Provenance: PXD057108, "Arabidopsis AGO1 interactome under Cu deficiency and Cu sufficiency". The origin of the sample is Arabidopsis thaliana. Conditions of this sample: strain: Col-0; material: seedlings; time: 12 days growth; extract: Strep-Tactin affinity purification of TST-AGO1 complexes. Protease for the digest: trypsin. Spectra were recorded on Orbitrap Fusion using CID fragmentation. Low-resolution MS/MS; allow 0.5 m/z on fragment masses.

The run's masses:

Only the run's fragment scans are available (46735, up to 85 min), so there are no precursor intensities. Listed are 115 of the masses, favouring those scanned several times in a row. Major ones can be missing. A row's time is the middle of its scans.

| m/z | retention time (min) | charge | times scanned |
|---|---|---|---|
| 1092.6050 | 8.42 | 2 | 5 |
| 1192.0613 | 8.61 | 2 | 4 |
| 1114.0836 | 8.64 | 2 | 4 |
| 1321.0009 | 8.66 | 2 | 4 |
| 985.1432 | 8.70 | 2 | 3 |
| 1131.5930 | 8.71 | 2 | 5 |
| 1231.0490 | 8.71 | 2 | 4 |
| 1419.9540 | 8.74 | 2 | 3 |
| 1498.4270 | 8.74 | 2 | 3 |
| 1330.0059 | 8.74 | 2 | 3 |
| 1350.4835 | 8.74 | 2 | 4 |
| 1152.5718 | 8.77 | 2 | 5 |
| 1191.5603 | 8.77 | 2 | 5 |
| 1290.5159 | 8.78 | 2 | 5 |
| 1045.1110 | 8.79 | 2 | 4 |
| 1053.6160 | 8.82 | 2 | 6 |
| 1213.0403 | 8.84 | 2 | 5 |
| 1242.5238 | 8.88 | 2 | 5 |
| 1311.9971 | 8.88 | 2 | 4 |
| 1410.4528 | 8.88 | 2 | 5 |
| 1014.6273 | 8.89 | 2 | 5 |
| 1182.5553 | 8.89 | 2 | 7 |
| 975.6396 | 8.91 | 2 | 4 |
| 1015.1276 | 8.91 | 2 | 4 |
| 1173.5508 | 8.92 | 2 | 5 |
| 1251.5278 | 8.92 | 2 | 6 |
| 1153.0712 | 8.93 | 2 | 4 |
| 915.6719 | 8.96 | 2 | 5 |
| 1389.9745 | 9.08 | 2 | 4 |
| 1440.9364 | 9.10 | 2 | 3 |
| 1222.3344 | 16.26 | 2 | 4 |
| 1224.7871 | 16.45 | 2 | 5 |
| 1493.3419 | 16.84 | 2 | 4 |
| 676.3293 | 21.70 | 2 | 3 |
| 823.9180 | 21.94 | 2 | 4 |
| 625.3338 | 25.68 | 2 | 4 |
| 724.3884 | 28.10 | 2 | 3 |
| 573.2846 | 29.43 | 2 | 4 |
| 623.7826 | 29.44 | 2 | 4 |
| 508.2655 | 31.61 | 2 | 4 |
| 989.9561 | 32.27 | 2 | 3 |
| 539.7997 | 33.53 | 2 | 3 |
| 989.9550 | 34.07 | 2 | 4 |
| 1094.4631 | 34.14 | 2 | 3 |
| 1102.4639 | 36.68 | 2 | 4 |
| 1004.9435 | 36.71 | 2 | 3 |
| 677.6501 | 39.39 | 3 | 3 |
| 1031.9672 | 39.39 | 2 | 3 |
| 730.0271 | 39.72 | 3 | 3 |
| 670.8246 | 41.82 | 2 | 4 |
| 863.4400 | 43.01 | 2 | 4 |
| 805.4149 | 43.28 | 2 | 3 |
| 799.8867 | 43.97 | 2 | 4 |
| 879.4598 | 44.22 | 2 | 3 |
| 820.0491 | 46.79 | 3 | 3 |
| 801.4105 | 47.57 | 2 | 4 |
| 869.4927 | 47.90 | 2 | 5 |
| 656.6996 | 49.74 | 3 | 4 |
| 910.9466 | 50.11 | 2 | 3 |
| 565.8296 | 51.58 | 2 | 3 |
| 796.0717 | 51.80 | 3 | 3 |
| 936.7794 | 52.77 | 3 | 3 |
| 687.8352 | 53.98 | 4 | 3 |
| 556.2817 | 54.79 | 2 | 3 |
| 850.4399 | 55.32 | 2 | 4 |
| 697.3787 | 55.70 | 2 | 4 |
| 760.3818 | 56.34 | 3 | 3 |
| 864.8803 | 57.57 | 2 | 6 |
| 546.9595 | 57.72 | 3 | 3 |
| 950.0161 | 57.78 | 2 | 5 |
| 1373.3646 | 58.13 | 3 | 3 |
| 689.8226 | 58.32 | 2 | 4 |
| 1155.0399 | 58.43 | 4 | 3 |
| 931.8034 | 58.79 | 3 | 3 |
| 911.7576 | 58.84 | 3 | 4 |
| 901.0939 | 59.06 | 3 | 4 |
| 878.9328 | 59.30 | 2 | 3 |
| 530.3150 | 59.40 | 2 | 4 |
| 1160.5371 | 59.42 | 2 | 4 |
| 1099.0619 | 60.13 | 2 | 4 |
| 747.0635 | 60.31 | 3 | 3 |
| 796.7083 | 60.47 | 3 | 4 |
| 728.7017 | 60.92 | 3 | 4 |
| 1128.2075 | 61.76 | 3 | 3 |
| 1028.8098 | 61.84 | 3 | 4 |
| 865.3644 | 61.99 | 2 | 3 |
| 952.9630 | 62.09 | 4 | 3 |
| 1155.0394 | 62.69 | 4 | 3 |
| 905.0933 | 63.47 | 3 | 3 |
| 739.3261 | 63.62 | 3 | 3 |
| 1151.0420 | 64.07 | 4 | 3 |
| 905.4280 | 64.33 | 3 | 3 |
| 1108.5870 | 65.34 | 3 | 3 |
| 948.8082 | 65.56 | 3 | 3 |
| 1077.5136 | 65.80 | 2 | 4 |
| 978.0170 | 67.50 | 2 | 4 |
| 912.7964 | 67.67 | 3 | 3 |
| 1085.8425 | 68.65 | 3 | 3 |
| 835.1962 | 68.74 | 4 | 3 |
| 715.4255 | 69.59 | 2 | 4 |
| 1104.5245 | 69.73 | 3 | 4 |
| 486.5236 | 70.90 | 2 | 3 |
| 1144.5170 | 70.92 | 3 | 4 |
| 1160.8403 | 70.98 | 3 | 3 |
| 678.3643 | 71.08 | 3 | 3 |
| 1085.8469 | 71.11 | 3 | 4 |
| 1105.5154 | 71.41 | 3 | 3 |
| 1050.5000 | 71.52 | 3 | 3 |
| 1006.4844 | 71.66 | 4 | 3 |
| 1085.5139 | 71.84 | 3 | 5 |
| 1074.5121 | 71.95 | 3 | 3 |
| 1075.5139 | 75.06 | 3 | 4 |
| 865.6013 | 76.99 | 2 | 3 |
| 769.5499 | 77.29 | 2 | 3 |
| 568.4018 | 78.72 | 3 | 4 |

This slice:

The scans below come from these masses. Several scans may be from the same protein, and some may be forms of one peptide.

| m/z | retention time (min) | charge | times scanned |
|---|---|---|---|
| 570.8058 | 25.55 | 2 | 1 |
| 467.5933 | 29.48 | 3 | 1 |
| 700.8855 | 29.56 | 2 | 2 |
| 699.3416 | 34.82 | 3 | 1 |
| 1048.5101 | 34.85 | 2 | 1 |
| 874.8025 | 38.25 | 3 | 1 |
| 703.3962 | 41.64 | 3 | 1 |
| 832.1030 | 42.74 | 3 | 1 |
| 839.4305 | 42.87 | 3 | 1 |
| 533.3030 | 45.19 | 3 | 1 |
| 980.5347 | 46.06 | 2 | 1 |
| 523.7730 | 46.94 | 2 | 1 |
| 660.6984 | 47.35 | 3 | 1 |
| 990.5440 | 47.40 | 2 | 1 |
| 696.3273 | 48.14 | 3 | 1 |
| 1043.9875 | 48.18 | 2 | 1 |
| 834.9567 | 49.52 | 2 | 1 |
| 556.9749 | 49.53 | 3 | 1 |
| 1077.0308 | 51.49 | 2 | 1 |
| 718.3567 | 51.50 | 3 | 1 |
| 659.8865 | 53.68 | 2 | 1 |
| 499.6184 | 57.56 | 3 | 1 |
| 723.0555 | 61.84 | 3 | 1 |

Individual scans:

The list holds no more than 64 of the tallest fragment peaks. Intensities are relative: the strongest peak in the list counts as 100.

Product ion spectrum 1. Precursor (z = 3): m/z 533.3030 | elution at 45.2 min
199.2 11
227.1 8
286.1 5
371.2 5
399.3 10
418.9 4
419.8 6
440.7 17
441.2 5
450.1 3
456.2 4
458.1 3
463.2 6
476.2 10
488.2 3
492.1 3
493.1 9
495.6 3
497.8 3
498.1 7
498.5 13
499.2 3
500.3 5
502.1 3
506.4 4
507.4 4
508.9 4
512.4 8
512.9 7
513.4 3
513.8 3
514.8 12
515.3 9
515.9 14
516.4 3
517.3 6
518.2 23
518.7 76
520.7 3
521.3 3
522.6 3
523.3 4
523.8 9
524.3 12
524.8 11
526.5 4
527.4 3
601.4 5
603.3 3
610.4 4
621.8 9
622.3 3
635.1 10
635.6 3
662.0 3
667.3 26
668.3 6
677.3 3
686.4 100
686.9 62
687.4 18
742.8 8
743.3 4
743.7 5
Matches:
#1 IIEEQERVIELAR: near certain
Protein: Uncharacterized protein (AXX17_At3g44550, A0A178V8C7)
Labelled peaks: 686.4 y11 2+, 440.7 b7-H2O 2+, 199.2 a2, 493.1 y8 2+, 621.8 y10 2+, 601.4 y5

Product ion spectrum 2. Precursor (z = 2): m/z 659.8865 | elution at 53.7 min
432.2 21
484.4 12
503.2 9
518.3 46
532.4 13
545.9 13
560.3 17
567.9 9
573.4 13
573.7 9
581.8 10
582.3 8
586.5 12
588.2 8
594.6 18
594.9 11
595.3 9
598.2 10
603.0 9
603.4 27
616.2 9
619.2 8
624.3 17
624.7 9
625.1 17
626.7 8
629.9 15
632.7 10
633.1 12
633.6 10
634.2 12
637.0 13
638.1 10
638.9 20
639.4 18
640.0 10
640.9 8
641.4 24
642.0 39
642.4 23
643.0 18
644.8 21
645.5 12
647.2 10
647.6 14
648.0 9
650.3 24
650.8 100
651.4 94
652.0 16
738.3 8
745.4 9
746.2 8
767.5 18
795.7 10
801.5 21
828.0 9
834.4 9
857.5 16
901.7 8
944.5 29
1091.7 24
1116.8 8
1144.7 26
Matches:
#1 LPFSSLRPVFR: near certain
Protein: NAD(P)-binding Rossmann-fold superfamily protein (At4g18810, F4JRN8)
Labelled peaks: 650.8 precursor-H2O 2+, 518.3 y4, 1144.7 b10, 801.5 b7, 532.4 b5, 645.5 b6, 1116.8 a10

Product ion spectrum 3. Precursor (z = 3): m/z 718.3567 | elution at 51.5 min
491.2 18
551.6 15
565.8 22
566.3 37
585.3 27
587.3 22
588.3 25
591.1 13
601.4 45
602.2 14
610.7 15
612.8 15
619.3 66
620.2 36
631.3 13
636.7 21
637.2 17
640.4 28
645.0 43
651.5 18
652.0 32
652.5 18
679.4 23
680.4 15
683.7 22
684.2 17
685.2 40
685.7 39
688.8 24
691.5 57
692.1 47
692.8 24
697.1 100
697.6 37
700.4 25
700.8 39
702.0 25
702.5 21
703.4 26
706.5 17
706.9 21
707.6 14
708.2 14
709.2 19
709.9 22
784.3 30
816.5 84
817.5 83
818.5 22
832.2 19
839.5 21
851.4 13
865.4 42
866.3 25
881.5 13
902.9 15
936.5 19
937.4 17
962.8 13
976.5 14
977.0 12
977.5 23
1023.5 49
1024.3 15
Matches:
#1 TKNFPEAENVSAYDGLELR: near certain
Protein: NAD(P)-binding Rossmann-fold superfamily protein (At4g18810, F4JRN8)
Labelled peaks: 619.3 y11 2+, 1023.5 y9, 645.0 b12 2+, 865.4 y7, 588.3 b5, 866.3 y7 13C, 565.8 b10 2+, 587.3 y5, 702.5 y6, 832.2 y15 2+, 936.5 y8, 491.2 b4

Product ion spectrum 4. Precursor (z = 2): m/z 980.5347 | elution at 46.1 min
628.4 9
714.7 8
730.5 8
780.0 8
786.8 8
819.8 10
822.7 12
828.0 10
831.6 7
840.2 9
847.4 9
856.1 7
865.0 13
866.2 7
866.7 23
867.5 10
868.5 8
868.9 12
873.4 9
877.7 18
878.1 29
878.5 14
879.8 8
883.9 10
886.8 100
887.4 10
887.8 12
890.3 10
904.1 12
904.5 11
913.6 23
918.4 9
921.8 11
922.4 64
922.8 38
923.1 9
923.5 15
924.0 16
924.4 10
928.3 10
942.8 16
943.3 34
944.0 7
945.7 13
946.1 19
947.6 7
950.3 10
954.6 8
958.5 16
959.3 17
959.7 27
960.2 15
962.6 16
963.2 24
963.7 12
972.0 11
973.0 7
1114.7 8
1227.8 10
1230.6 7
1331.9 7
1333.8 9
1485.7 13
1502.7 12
Matches:
#1 TLKDGITGKEALEQSTVAV: very likely
Protein: a variant or close relative of NAD(P)-binding Rossmann-fold superfamily protein (At4g18810, F4JRN8)
Labelled peaks: 886.8 b17 2+, 922.4 b18 2+, 1502.7 y15, 1227.8 b12, 628.4 b6, 1114.7 b11, 714.7 y14-H2O 2+

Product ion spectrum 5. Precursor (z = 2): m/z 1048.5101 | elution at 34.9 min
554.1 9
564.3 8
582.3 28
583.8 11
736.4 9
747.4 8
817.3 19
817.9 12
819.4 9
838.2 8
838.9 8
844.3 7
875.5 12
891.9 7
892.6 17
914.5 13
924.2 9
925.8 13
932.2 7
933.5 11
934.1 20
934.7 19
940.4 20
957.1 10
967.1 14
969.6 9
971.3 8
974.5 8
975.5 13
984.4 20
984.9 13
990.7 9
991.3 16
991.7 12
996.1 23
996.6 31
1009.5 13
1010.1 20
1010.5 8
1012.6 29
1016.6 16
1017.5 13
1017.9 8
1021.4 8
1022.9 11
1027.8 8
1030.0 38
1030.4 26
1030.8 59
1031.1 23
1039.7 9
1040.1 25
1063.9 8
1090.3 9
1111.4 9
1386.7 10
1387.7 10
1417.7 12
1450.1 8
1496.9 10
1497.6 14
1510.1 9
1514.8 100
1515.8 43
Matches:
#1 SEVEHPGPSTSIGGINYSHK: very likely
Protein: Uncharacterized protein (AXX17_At3g44550, A0A178V8C7)
Labelled peaks: 1514.8 y15, 1515.8 y15 13C, 582.3 b5, 1417.7 y14, 875.5 y8, 736.4 b7, 1090.3 b11-H2O, 1039.7 precursor-H2O 2+, 1021.4 b10, 564.3 b5-H2O

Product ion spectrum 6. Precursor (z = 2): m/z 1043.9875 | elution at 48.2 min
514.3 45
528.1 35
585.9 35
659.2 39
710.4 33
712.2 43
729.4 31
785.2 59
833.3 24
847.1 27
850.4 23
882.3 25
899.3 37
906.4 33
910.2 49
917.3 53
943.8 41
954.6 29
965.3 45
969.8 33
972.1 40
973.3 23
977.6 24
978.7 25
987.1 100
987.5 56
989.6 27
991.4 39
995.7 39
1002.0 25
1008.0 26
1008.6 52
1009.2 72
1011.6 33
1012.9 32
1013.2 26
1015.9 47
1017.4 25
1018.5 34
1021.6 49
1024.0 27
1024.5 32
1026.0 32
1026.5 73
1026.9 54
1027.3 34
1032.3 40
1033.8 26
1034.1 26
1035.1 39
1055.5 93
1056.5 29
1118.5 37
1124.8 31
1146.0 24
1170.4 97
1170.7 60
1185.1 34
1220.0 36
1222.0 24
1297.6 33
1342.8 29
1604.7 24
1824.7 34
Matches:
#1 LYQNPEGDDYYPFGRPR: very likely
Protein: Uncharacterized protein (AXX17_At3g44550, A0A178V8C7)
Labelled peaks: 1170.4 y9, 1055.5 y8, 785.2 y13 2+ or b7-NH3, 987.5 y16 2+, 917.3 b8, 1032.3 b9, 1035.1 precursor-H2O 2+, 585.9 y9 2+, 528.1 y8 2+, 729.4 y6, 1056.5 y8 13C, 1342.8 y11

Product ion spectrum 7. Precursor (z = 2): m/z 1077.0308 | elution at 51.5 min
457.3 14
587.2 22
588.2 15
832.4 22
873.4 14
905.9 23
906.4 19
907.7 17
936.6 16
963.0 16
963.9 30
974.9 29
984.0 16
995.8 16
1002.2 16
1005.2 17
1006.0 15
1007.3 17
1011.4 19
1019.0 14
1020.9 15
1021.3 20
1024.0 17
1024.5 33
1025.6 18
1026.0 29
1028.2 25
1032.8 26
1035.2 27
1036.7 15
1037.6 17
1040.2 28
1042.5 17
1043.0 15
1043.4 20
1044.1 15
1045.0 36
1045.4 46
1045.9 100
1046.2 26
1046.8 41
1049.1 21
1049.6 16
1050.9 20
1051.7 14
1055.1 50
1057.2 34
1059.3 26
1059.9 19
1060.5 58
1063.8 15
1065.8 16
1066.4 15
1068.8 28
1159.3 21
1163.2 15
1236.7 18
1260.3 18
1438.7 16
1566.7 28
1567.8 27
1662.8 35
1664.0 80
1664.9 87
Matches:
#1 TKNFPEAENVSAYDGLELR: very likely
Protein: NAD(P)-binding Rossmann-fold superfamily protein (At4g18810, F4JRN8)
Labelled peaks: 1662.8 y15, 1566.7 b14, 1567.8 b14 13C, 587.2 y5, 1236.7 y11, 936.6 y8

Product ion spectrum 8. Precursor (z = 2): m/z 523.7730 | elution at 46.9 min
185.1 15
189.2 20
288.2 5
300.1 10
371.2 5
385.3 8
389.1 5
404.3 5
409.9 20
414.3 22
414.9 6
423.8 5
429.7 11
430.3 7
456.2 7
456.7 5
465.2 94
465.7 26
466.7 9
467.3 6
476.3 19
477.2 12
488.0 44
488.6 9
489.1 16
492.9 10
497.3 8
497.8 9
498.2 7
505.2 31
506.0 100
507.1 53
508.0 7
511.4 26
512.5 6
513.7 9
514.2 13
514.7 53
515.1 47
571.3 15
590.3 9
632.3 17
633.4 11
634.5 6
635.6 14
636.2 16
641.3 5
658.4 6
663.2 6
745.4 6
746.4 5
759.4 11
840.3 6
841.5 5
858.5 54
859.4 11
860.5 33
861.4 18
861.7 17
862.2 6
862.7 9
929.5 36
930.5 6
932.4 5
Matches:
#1 EALEQSTVAV: near certain
Protein: a variant or close relative of NAD(P)-binding Rossmann-fold superfamily protein (At4g18810, F4JRN8)
Labelled peaks: 858.5 b8, 514.7 precursor-H2O 2+, 929.5 b9, 189.2 y2, 476.3 y5, 571.3 b5, 859.4 b8 13C, 759.4 b7, 658.4 b6, 930.5 b9 13C, 371.2 y4-H2O, 641.3 b6-NH3, 288.2 y3

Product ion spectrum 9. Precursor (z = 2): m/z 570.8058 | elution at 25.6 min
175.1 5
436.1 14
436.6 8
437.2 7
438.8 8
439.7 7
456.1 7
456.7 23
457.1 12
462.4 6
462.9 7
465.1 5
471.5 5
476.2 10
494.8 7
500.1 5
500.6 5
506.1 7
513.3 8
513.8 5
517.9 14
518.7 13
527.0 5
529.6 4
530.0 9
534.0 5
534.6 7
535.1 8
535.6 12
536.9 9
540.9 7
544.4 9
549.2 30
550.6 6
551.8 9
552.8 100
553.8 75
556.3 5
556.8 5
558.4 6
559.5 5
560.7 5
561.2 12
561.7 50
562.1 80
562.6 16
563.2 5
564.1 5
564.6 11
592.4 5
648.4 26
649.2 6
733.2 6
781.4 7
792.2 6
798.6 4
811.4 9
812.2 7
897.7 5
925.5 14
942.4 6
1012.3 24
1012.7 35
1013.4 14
Matches:
#1 KSNYVLSSSR: near certain
Protein: Uncharacterized protein (AXX17_At3g44550, A0A178V8C7)
Labelled peaks: 562.1 precursor-H2O 2+, 1012.7 y9, 549.2 y5, 648.4 y6, 436.1 y4, 925.5 y8, 476.2 b4-NH3, 811.4 y7, 649.2 y6 13C, 175.1 y1, 592.4 b5

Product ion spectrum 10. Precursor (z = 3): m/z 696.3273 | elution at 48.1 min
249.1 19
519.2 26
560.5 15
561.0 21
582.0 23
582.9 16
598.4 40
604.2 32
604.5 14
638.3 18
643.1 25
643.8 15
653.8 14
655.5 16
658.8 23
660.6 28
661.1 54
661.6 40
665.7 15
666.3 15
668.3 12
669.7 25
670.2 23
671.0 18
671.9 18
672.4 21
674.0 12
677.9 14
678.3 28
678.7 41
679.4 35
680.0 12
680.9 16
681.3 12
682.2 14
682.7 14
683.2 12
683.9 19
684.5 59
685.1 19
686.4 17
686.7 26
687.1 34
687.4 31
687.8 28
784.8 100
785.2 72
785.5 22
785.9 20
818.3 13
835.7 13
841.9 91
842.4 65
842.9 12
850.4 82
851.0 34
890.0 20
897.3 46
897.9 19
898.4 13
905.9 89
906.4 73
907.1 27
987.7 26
Matches:
#1 LYQNPEGDDYYPFGRPR: very likely
Protein: Uncharacterized protein (AXX17_At3g44550, A0A178V8C7)
Labelled peaks: 784.8 y13 2+, 841.9 y14 2+, 905.9 y15 2+, 598.4 b10 2+, 987.7 y16 2+, 519.2 b4, 249.1 a2, 643.8 y10 2+, 604.5 y15 3+, 680.0 b11 2+

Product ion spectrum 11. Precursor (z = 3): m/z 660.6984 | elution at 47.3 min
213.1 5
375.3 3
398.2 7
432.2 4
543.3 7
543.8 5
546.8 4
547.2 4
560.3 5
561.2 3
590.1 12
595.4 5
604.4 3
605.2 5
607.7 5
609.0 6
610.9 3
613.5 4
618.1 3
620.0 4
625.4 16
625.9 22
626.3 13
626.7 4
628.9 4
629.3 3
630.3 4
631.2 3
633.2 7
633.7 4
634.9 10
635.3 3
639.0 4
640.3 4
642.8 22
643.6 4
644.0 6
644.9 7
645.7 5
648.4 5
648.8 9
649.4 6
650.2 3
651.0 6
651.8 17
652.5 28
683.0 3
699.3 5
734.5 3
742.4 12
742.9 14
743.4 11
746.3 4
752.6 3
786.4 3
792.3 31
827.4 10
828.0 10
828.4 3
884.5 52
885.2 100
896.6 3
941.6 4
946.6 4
Matches:
#1 VINAVSVIVGPKEGDTPER: very likely
Protein: NAD(P)-binding Rossmann-fold superfamily protein (At4g18810, F4JRN8)
Labelled peaks: 884.5 y17 2+, 792.3 y15 2+, 742.9 y14 2+, 827.4 y16 2+, 398.2 b4, 543.3 y10 2+, 649.4 y12 2+, 213.1 b2

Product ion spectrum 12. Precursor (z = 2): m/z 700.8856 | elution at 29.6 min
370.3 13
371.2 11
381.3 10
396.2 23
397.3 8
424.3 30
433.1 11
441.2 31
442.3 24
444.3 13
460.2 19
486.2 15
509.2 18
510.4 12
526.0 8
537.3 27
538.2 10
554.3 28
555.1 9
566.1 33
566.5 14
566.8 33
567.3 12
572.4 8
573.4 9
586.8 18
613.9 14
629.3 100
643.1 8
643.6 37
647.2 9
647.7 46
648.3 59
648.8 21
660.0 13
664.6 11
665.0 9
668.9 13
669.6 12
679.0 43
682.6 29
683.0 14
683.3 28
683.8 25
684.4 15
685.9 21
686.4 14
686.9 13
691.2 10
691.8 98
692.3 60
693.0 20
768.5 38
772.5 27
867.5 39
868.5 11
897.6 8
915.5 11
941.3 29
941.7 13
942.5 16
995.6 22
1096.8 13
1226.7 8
Matches:
#1 SSLTQVRPVSGGGR: very likely
Protein: Uncharacterized protein (AXX17_At3g44550, A0A178V8C7)
Labelled peaks: 629.3 y7, 691.8 precursor-H2O 2+, 772.5 b7, 613.9 y12 2+ or b13 2+, 433.1 y5, 1226.7 y12 or b13

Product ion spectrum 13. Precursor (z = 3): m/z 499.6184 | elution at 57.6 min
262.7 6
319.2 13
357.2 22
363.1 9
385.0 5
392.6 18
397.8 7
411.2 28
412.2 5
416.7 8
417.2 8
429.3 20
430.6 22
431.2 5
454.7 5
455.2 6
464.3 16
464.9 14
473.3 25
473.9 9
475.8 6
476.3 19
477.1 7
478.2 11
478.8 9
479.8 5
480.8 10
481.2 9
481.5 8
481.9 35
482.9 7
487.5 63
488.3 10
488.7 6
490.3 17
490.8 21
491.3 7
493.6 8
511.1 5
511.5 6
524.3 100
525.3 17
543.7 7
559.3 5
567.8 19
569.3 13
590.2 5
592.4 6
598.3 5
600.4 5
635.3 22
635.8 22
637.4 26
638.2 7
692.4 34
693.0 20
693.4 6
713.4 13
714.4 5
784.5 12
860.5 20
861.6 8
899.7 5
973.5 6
Matches:
#1 LNKELDFILTYK: near certain
Protein: NAD(P)-binding Rossmann-fold superfamily protein (At4g18810, F4JRN8)
Labelled peaks: 524.3 y4, 487.5 b8 2+, 692.4 y11 2+, 411.2 y3, 637.4 y5, 430.6 b7 2+, 635.3 y10 2+, 357.2 b6 2+, 860.5 b7, 392.6 y6 2+, 525.3 y4 13C, 319.2 y5 2+, 713.4 b6, 784.5 y6, 861.6 b7 13C, 543.7 b9 2+, 638.2 y5 13C, 973.5 b8, 262.7 y4 2+, 598.3 b5, 714.4 b6 13C, 412.2 y3 13C

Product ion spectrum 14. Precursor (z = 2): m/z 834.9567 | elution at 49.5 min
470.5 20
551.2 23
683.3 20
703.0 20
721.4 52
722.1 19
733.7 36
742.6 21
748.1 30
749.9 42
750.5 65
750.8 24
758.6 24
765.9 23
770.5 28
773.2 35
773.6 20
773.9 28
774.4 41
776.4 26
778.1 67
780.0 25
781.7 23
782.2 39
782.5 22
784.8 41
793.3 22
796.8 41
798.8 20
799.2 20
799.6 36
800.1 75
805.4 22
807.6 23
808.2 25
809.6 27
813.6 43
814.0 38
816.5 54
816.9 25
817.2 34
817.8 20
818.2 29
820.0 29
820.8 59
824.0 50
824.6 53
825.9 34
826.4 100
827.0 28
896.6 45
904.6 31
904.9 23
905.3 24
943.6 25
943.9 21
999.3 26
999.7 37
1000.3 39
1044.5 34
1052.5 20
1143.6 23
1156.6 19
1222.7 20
Matches:
#1 NLINAVRDGVGLENGK: near certain
Protein: NAD(P)-binding Rossmann-fold superfamily protein (At4g18810, F4JRN8)
Labelled peaks: 778.1 y15 2+, 721.4 y14 2+, 896.6 b8, 773.2 y8, 1044.5 y10, 825.9 precursor-H2O 2+, 1143.6 y11, 1052.5 b10, 1222.7 b12

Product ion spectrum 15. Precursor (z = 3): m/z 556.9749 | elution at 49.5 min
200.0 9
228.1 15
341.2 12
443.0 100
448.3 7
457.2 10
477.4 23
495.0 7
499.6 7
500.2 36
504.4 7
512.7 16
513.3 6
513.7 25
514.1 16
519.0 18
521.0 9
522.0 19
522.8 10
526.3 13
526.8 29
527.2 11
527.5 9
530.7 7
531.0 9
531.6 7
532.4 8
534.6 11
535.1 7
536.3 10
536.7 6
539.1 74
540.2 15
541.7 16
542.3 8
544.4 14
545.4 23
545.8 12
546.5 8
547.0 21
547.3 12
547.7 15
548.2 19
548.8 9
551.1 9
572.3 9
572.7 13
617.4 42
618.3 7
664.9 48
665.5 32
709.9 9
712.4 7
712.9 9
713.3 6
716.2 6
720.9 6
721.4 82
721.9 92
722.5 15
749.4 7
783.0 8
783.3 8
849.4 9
Matches:
#1 NLINAVRDGVGLENGK: very likely
Protein: NAD(P)-binding Rossmann-fold superfamily protein (At4g18810, F4JRN8)
Labelled peaks: 721.9 y14 2+, 664.9 y13 2+, 617.4 y6, 526.8 b10 2+, 477.4 b9 2+, 228.1 b2, 572.7 y11 2+, 526.3 b5, 341.2 b3, 522.8 y10 2+, 551.1 precursor-H2O 3+, 542.3 y5-H2O, 618.3 y6 13C, 712.4 y14-H2O 2+, 716.2 y7

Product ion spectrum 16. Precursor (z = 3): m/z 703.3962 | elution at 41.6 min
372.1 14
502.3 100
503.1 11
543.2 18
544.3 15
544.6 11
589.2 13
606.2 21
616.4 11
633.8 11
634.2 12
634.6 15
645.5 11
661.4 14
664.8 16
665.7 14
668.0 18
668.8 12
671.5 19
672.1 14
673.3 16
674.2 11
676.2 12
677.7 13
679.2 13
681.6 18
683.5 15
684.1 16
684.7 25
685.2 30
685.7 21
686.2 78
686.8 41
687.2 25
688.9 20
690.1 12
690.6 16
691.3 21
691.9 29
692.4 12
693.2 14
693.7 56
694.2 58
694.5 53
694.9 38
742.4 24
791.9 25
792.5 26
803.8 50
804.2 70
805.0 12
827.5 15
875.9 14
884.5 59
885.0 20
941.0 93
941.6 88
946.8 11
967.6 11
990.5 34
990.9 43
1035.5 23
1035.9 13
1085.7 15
Against scan 11, the neutral mass is about 128.09 Da heavier. The peaks in common include scan 11's y10 2+, y15 2+, y16 2+ and y17 2+.
Matches:
#1 KVINAVSVIVGPKEGDTPER: near certain
Protein: NAD(P)-binding Rossmann-fold superfamily protein (At4g18810, F4JRN8)
Labelled peaks: 502.3 y4, 941.0 y18 2+, 804.2 b16 2+, 884.5 y17 2+, 990.9 y19 2+, 791.9 y15 2+, 742.4 y14 2+, 543.2 y10 2+, 827.5 y16 2+, 967.6 b19 2+, 503.1 y4 13C

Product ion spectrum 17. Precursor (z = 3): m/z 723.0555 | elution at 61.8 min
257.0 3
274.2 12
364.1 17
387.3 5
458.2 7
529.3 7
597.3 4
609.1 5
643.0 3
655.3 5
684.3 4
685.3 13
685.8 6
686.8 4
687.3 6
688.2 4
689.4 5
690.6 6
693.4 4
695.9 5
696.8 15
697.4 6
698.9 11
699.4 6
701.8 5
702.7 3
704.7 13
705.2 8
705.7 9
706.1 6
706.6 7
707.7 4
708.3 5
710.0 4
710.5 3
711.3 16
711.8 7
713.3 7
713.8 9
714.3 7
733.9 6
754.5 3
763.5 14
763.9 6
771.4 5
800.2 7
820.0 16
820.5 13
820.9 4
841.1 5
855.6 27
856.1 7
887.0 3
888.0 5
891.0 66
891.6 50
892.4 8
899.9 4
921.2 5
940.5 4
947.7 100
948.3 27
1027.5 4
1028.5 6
Matches:
#1 IC(cam)IAALESPYALNKTFEVK: very likely
Protein: NAD(P)-binding Rossmann-fold superfamily protein (At4g18810, F4JRN8)
Labelled peaks: 947.7 y17 2+, 891.0 y16 2+, 855.6 y15 2+, 820.0 y14 2+, 763.5 y13 2+, 274.2 b2, 698.9 y12 2+, 529.3 b5, 458.2 b4, 771.4 b7, 387.3 b3, 1027.5 y18 2+

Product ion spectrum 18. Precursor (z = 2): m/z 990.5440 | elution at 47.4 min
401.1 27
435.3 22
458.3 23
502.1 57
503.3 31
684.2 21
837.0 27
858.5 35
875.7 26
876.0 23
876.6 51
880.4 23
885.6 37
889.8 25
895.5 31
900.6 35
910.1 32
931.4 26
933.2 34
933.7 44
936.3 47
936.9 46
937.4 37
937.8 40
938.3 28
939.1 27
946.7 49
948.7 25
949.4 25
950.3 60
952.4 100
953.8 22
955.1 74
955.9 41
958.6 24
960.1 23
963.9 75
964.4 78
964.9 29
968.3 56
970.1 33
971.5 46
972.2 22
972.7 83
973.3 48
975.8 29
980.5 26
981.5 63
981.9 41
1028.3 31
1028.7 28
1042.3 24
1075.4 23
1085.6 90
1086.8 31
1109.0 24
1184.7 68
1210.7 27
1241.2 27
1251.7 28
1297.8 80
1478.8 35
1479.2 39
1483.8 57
Matches:
#1 VINAVSVIVGPKEGDTPER: very likely
Protein: NAD(P)-binding Rossmann-fold superfamily protein (At4g18810, F4JRN8)
Labelled peaks: 1085.6 y10, 1297.8 y12, 1184.7 y11, 981.5 precursor-H2O 2+, 1483.8 y14, 502.1 y4, 1478.8 b15, 895.5 b9, 1028.3 y9, 401.1 y3, 931.4 y8, 875.7 y17-H2O 2+

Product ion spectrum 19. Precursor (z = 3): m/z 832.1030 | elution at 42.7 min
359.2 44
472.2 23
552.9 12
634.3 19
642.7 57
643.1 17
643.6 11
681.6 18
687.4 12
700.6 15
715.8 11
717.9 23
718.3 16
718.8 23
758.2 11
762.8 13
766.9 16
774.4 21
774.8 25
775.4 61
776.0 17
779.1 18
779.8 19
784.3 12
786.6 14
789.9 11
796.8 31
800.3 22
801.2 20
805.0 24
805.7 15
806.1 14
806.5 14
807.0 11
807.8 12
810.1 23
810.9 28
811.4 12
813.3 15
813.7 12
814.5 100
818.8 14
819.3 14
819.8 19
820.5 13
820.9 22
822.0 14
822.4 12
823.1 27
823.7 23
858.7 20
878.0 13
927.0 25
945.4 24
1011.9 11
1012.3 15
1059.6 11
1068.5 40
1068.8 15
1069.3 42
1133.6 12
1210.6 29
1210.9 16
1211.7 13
Matches:
#1 ASIEAAVSPQKQPELSGNSQLPSR: very likely
Protein: Uncharacterized protein (AXX17_At3g44550, A0A178V8C7)
Labelled peaks: 775.4 b15 2+, 642.7 y12 2+, 359.2 y3, 1068.5 b21 2+, 1210.6 b12, 927.0 y17 2+, 945.4 y9, 472.2 y4 or b5, 819.3 b16 2+, 687.4 y6, 1011.9 b20 2+ or y19 2+

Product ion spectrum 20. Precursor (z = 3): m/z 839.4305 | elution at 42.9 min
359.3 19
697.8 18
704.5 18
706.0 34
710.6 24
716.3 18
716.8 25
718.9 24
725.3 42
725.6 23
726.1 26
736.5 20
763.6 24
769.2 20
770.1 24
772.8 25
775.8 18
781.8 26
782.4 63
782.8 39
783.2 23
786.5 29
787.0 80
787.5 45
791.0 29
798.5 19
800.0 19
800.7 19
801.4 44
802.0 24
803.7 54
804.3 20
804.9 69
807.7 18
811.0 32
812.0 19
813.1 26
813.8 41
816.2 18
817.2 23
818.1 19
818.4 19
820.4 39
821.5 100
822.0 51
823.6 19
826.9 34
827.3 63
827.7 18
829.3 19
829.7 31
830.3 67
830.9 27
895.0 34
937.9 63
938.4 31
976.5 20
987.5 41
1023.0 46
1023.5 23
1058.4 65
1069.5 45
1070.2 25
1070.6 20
Matches:
#1 ASIEAAVSPQKQPELSGNSQLPSR, carrying a sodium ion in place of a proton (+21.982 Da) at an undetermined site: toss-up
Protein: Uncharacterized protein (AXX17_At3g44550, A0A178V8C7), if the peptide is right
Labelled peaks: 830.3 b16 2+, 1058.4 y10 or y20 2+, 782.4 y14 2+, 937.9 y17 2+, 1023.0 y19 2+ or b20 2+, 801.4 y7, 987.5 y18 2+, 786.5 b15 2+, 359.3 y3

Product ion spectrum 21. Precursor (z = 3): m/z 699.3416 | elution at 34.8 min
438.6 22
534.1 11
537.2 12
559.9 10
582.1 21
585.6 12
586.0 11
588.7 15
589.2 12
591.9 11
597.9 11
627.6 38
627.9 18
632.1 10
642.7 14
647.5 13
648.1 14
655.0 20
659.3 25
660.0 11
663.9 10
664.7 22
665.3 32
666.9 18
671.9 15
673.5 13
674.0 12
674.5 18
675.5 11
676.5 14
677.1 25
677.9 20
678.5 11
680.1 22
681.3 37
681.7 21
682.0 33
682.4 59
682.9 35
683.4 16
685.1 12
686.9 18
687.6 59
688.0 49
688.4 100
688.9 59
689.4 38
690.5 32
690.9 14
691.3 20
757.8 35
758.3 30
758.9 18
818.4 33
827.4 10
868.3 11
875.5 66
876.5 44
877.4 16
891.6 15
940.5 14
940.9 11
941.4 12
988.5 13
Matches:
#1 SEVEHPGPSTSIGGINYSHK: near certain
Protein: Uncharacterized protein (AXX17_At3g44550, A0A178V8C7)
Labelled peaks: 875.5 y8, 876.5 y8 13C, 627.6 y18 3+, 681.3 y13 2+, 757.8 y15 2+, 818.4 y7, 582.1 b5, 940.5 y18 2+, 988.5 y9, 534.1 y4

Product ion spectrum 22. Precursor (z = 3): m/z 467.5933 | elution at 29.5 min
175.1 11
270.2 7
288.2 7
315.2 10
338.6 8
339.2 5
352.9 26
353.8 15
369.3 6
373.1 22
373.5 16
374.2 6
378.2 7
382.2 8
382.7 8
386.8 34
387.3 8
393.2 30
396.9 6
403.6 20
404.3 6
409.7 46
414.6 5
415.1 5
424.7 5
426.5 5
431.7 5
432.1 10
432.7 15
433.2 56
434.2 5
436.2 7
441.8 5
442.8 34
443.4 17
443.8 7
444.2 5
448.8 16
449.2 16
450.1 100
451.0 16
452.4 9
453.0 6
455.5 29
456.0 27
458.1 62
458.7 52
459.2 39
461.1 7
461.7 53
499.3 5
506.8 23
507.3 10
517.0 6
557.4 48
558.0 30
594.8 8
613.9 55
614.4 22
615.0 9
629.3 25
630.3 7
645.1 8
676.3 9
Matches:
#1 SSLTQVRPVSGGGR: near certain
Protein: Uncharacterized protein (AXX17_At3g44550, A0A178V8C7)
Labelled peaks: 433.2 y5, 613.9 y12 2+ or b13 2+, 461.7 precursor-H2O 3+, 409.7 y12 3+, 442.8 y9 2+, 386.8 b7 2+, 393.2 y8 2+, 629.3 y7, 506.8 y10 2+, 175.1 y1 or b2, 315.2 y7 2+, 270.2 b3-H2O, 630.3 y7 13C, 288.2 b3, 434.2 y5 13C, 499.3 b5-H2O

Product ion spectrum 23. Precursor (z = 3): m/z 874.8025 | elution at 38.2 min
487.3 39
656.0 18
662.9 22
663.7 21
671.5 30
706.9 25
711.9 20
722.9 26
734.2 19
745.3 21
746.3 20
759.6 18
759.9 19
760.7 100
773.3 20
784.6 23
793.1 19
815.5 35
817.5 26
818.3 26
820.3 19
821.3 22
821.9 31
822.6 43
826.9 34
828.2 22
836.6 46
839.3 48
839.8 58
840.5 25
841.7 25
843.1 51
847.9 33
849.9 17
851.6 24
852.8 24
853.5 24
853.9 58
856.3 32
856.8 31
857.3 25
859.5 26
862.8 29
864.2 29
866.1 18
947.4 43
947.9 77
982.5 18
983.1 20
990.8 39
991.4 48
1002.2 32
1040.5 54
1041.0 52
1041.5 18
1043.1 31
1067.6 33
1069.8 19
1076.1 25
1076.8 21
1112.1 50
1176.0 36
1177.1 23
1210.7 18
Against scan 19, this peptide measures about 128.10 Da heavier. Shared peaks include that scan's b12. Shifted by that mass, divided by the ion's charge: scan 19's y3 to 487.3 (y4 here), y6 to 815.5 (y7 here), y12 2+ to 706.9 (y13 2+ here), y17 2+ to 991.4 (y18 2+ here).
Matches:
#1 ASIEAAVSPQKQPELSGNSQLPSRK: very likely
Protein: Uncharacterized protein (AXX17_At3g44550, A0A178V8C7)
Labelled peaks: 1040.5 y19 2+, 991.4 y18 2+, 947.4 y17 2+, 487.3 y4, 1176.0 y22 2+, 815.5 y7, 706.9 y13 2+, 1076.1 y20 2+, 784.6 y22 3+, 1210.7 b12

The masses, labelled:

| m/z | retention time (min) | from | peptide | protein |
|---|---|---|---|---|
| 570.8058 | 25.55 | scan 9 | KSNYVLSSSR | Uncharacterized protein (A0A178V8C7) |
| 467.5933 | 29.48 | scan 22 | SSLTQVRPVSGGGR | Uncharacterized protein (A0A178V8C7) |
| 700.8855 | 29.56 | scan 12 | SSLTQVRPVSGGGR | Uncharacterized protein (A0A178V8C7) |
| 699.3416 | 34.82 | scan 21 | SEVEHPGPSTSIGGINYSHK | Uncharacterized protein (A0A178V8C7) |
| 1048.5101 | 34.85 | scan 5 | SEVEHPGPSTSIGGINYSHK | Uncharacterized protein (A0A178V8C7) |
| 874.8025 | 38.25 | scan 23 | ASIEAAVSPQKQPELSGNSQLPSRK | Uncharacterized protein (A0A178V8C7) |
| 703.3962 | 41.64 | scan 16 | KVINAVSVIVGPKEGDTPER | NAD(P)-binding Rossmann-fold superfamily protein (F4JRN8) |
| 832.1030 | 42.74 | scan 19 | ASIEAAVSPQKQPELSGNSQLPSR | Uncharacterized protein (A0A178V8C7) |
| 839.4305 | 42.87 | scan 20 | ASIEAAVSPQKQPELSGNSQLPSR and a sodium ion in place of a proton (+21.982 Da), position not fixed by the fragments (only a guess) | Uncharacterized protein (A0A178V8C7), if the peptide is right |
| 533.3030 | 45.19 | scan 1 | IIEEQERVIELAR | Uncharacterized protein (A0A178V8C7) |
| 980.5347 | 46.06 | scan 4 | TLKDGITGKEALEQSTVAV | a variant or close relative of NAD(P)-binding Rossmann-fold superfamily protein (F4JRN8) |
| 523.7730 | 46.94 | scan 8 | EALEQSTVAV | a variant or close relative of NAD(P)-binding Rossmann-fold superfamily protein (F4JRN8) |
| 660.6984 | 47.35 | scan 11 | VINAVSVIVGPKEGDTPER | NAD(P)-binding Rossmann-fold superfamily protein (F4JRN8) |
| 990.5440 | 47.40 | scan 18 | VINAVSVIVGPKEGDTPER | NAD(P)-binding Rossmann-fold superfamily protein (F4JRN8) |
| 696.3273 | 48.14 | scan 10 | LYQNPEGDDYYPFGRPR | Uncharacterized protein (A0A178V8C7) |
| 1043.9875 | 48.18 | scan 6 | LYQNPEGDDYYPFGRPR | Uncharacterized protein (A0A178V8C7) |
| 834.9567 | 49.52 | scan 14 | NLINAVRDGVGLENGK | NAD(P)-binding Rossmann-fold superfamily protein (F4JRN8) |
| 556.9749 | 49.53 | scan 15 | NLINAVRDGVGLENGK | NAD(P)-binding Rossmann-fold superfamily protein (F4JRN8) |
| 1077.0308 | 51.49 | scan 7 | TKNFPEAENVSAYDGLELR | NAD(P)-binding Rossmann-fold superfamily protein (F4JRN8) |
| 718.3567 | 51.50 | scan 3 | TKNFPEAENVSAYDGLELR | NAD(P)-binding Rossmann-fold superfamily protein (F4JRN8) |
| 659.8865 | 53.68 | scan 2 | LPFSSLRPVFR | NAD(P)-binding Rossmann-fold superfamily protein (F4JRN8) |
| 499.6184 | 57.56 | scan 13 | LNKELDFILTYK | NAD(P)-binding Rossmann-fold superfamily protein (F4JRN8) |
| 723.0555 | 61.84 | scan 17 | IC(cam)IAALESPYALNKTFEVK | NAD(P)-binding Rossmann-fold superfamily protein (F4JRN8) |

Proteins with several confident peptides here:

- Scans 1, 5, 6, 9, 10, 12, 19, 21, 22 and 23: 7 peptides of Uncharacterized protein (AXX17_At3g44550, A0A178V8C7). These scans cover residues 345-358, 393-402, 525-537, 807-823, 846-865 and 1316-1340 of its 2221 residues. Scan 20 may belong here too.
- Scans 2, 3, 4, 7, 8, 11, 13, 14, 15, 16, 17 and 18: 9 peptides of NAD(P)-binding Rossmann-fold superfamily protein (At4g18810, F4JRN8) or of its close relatives.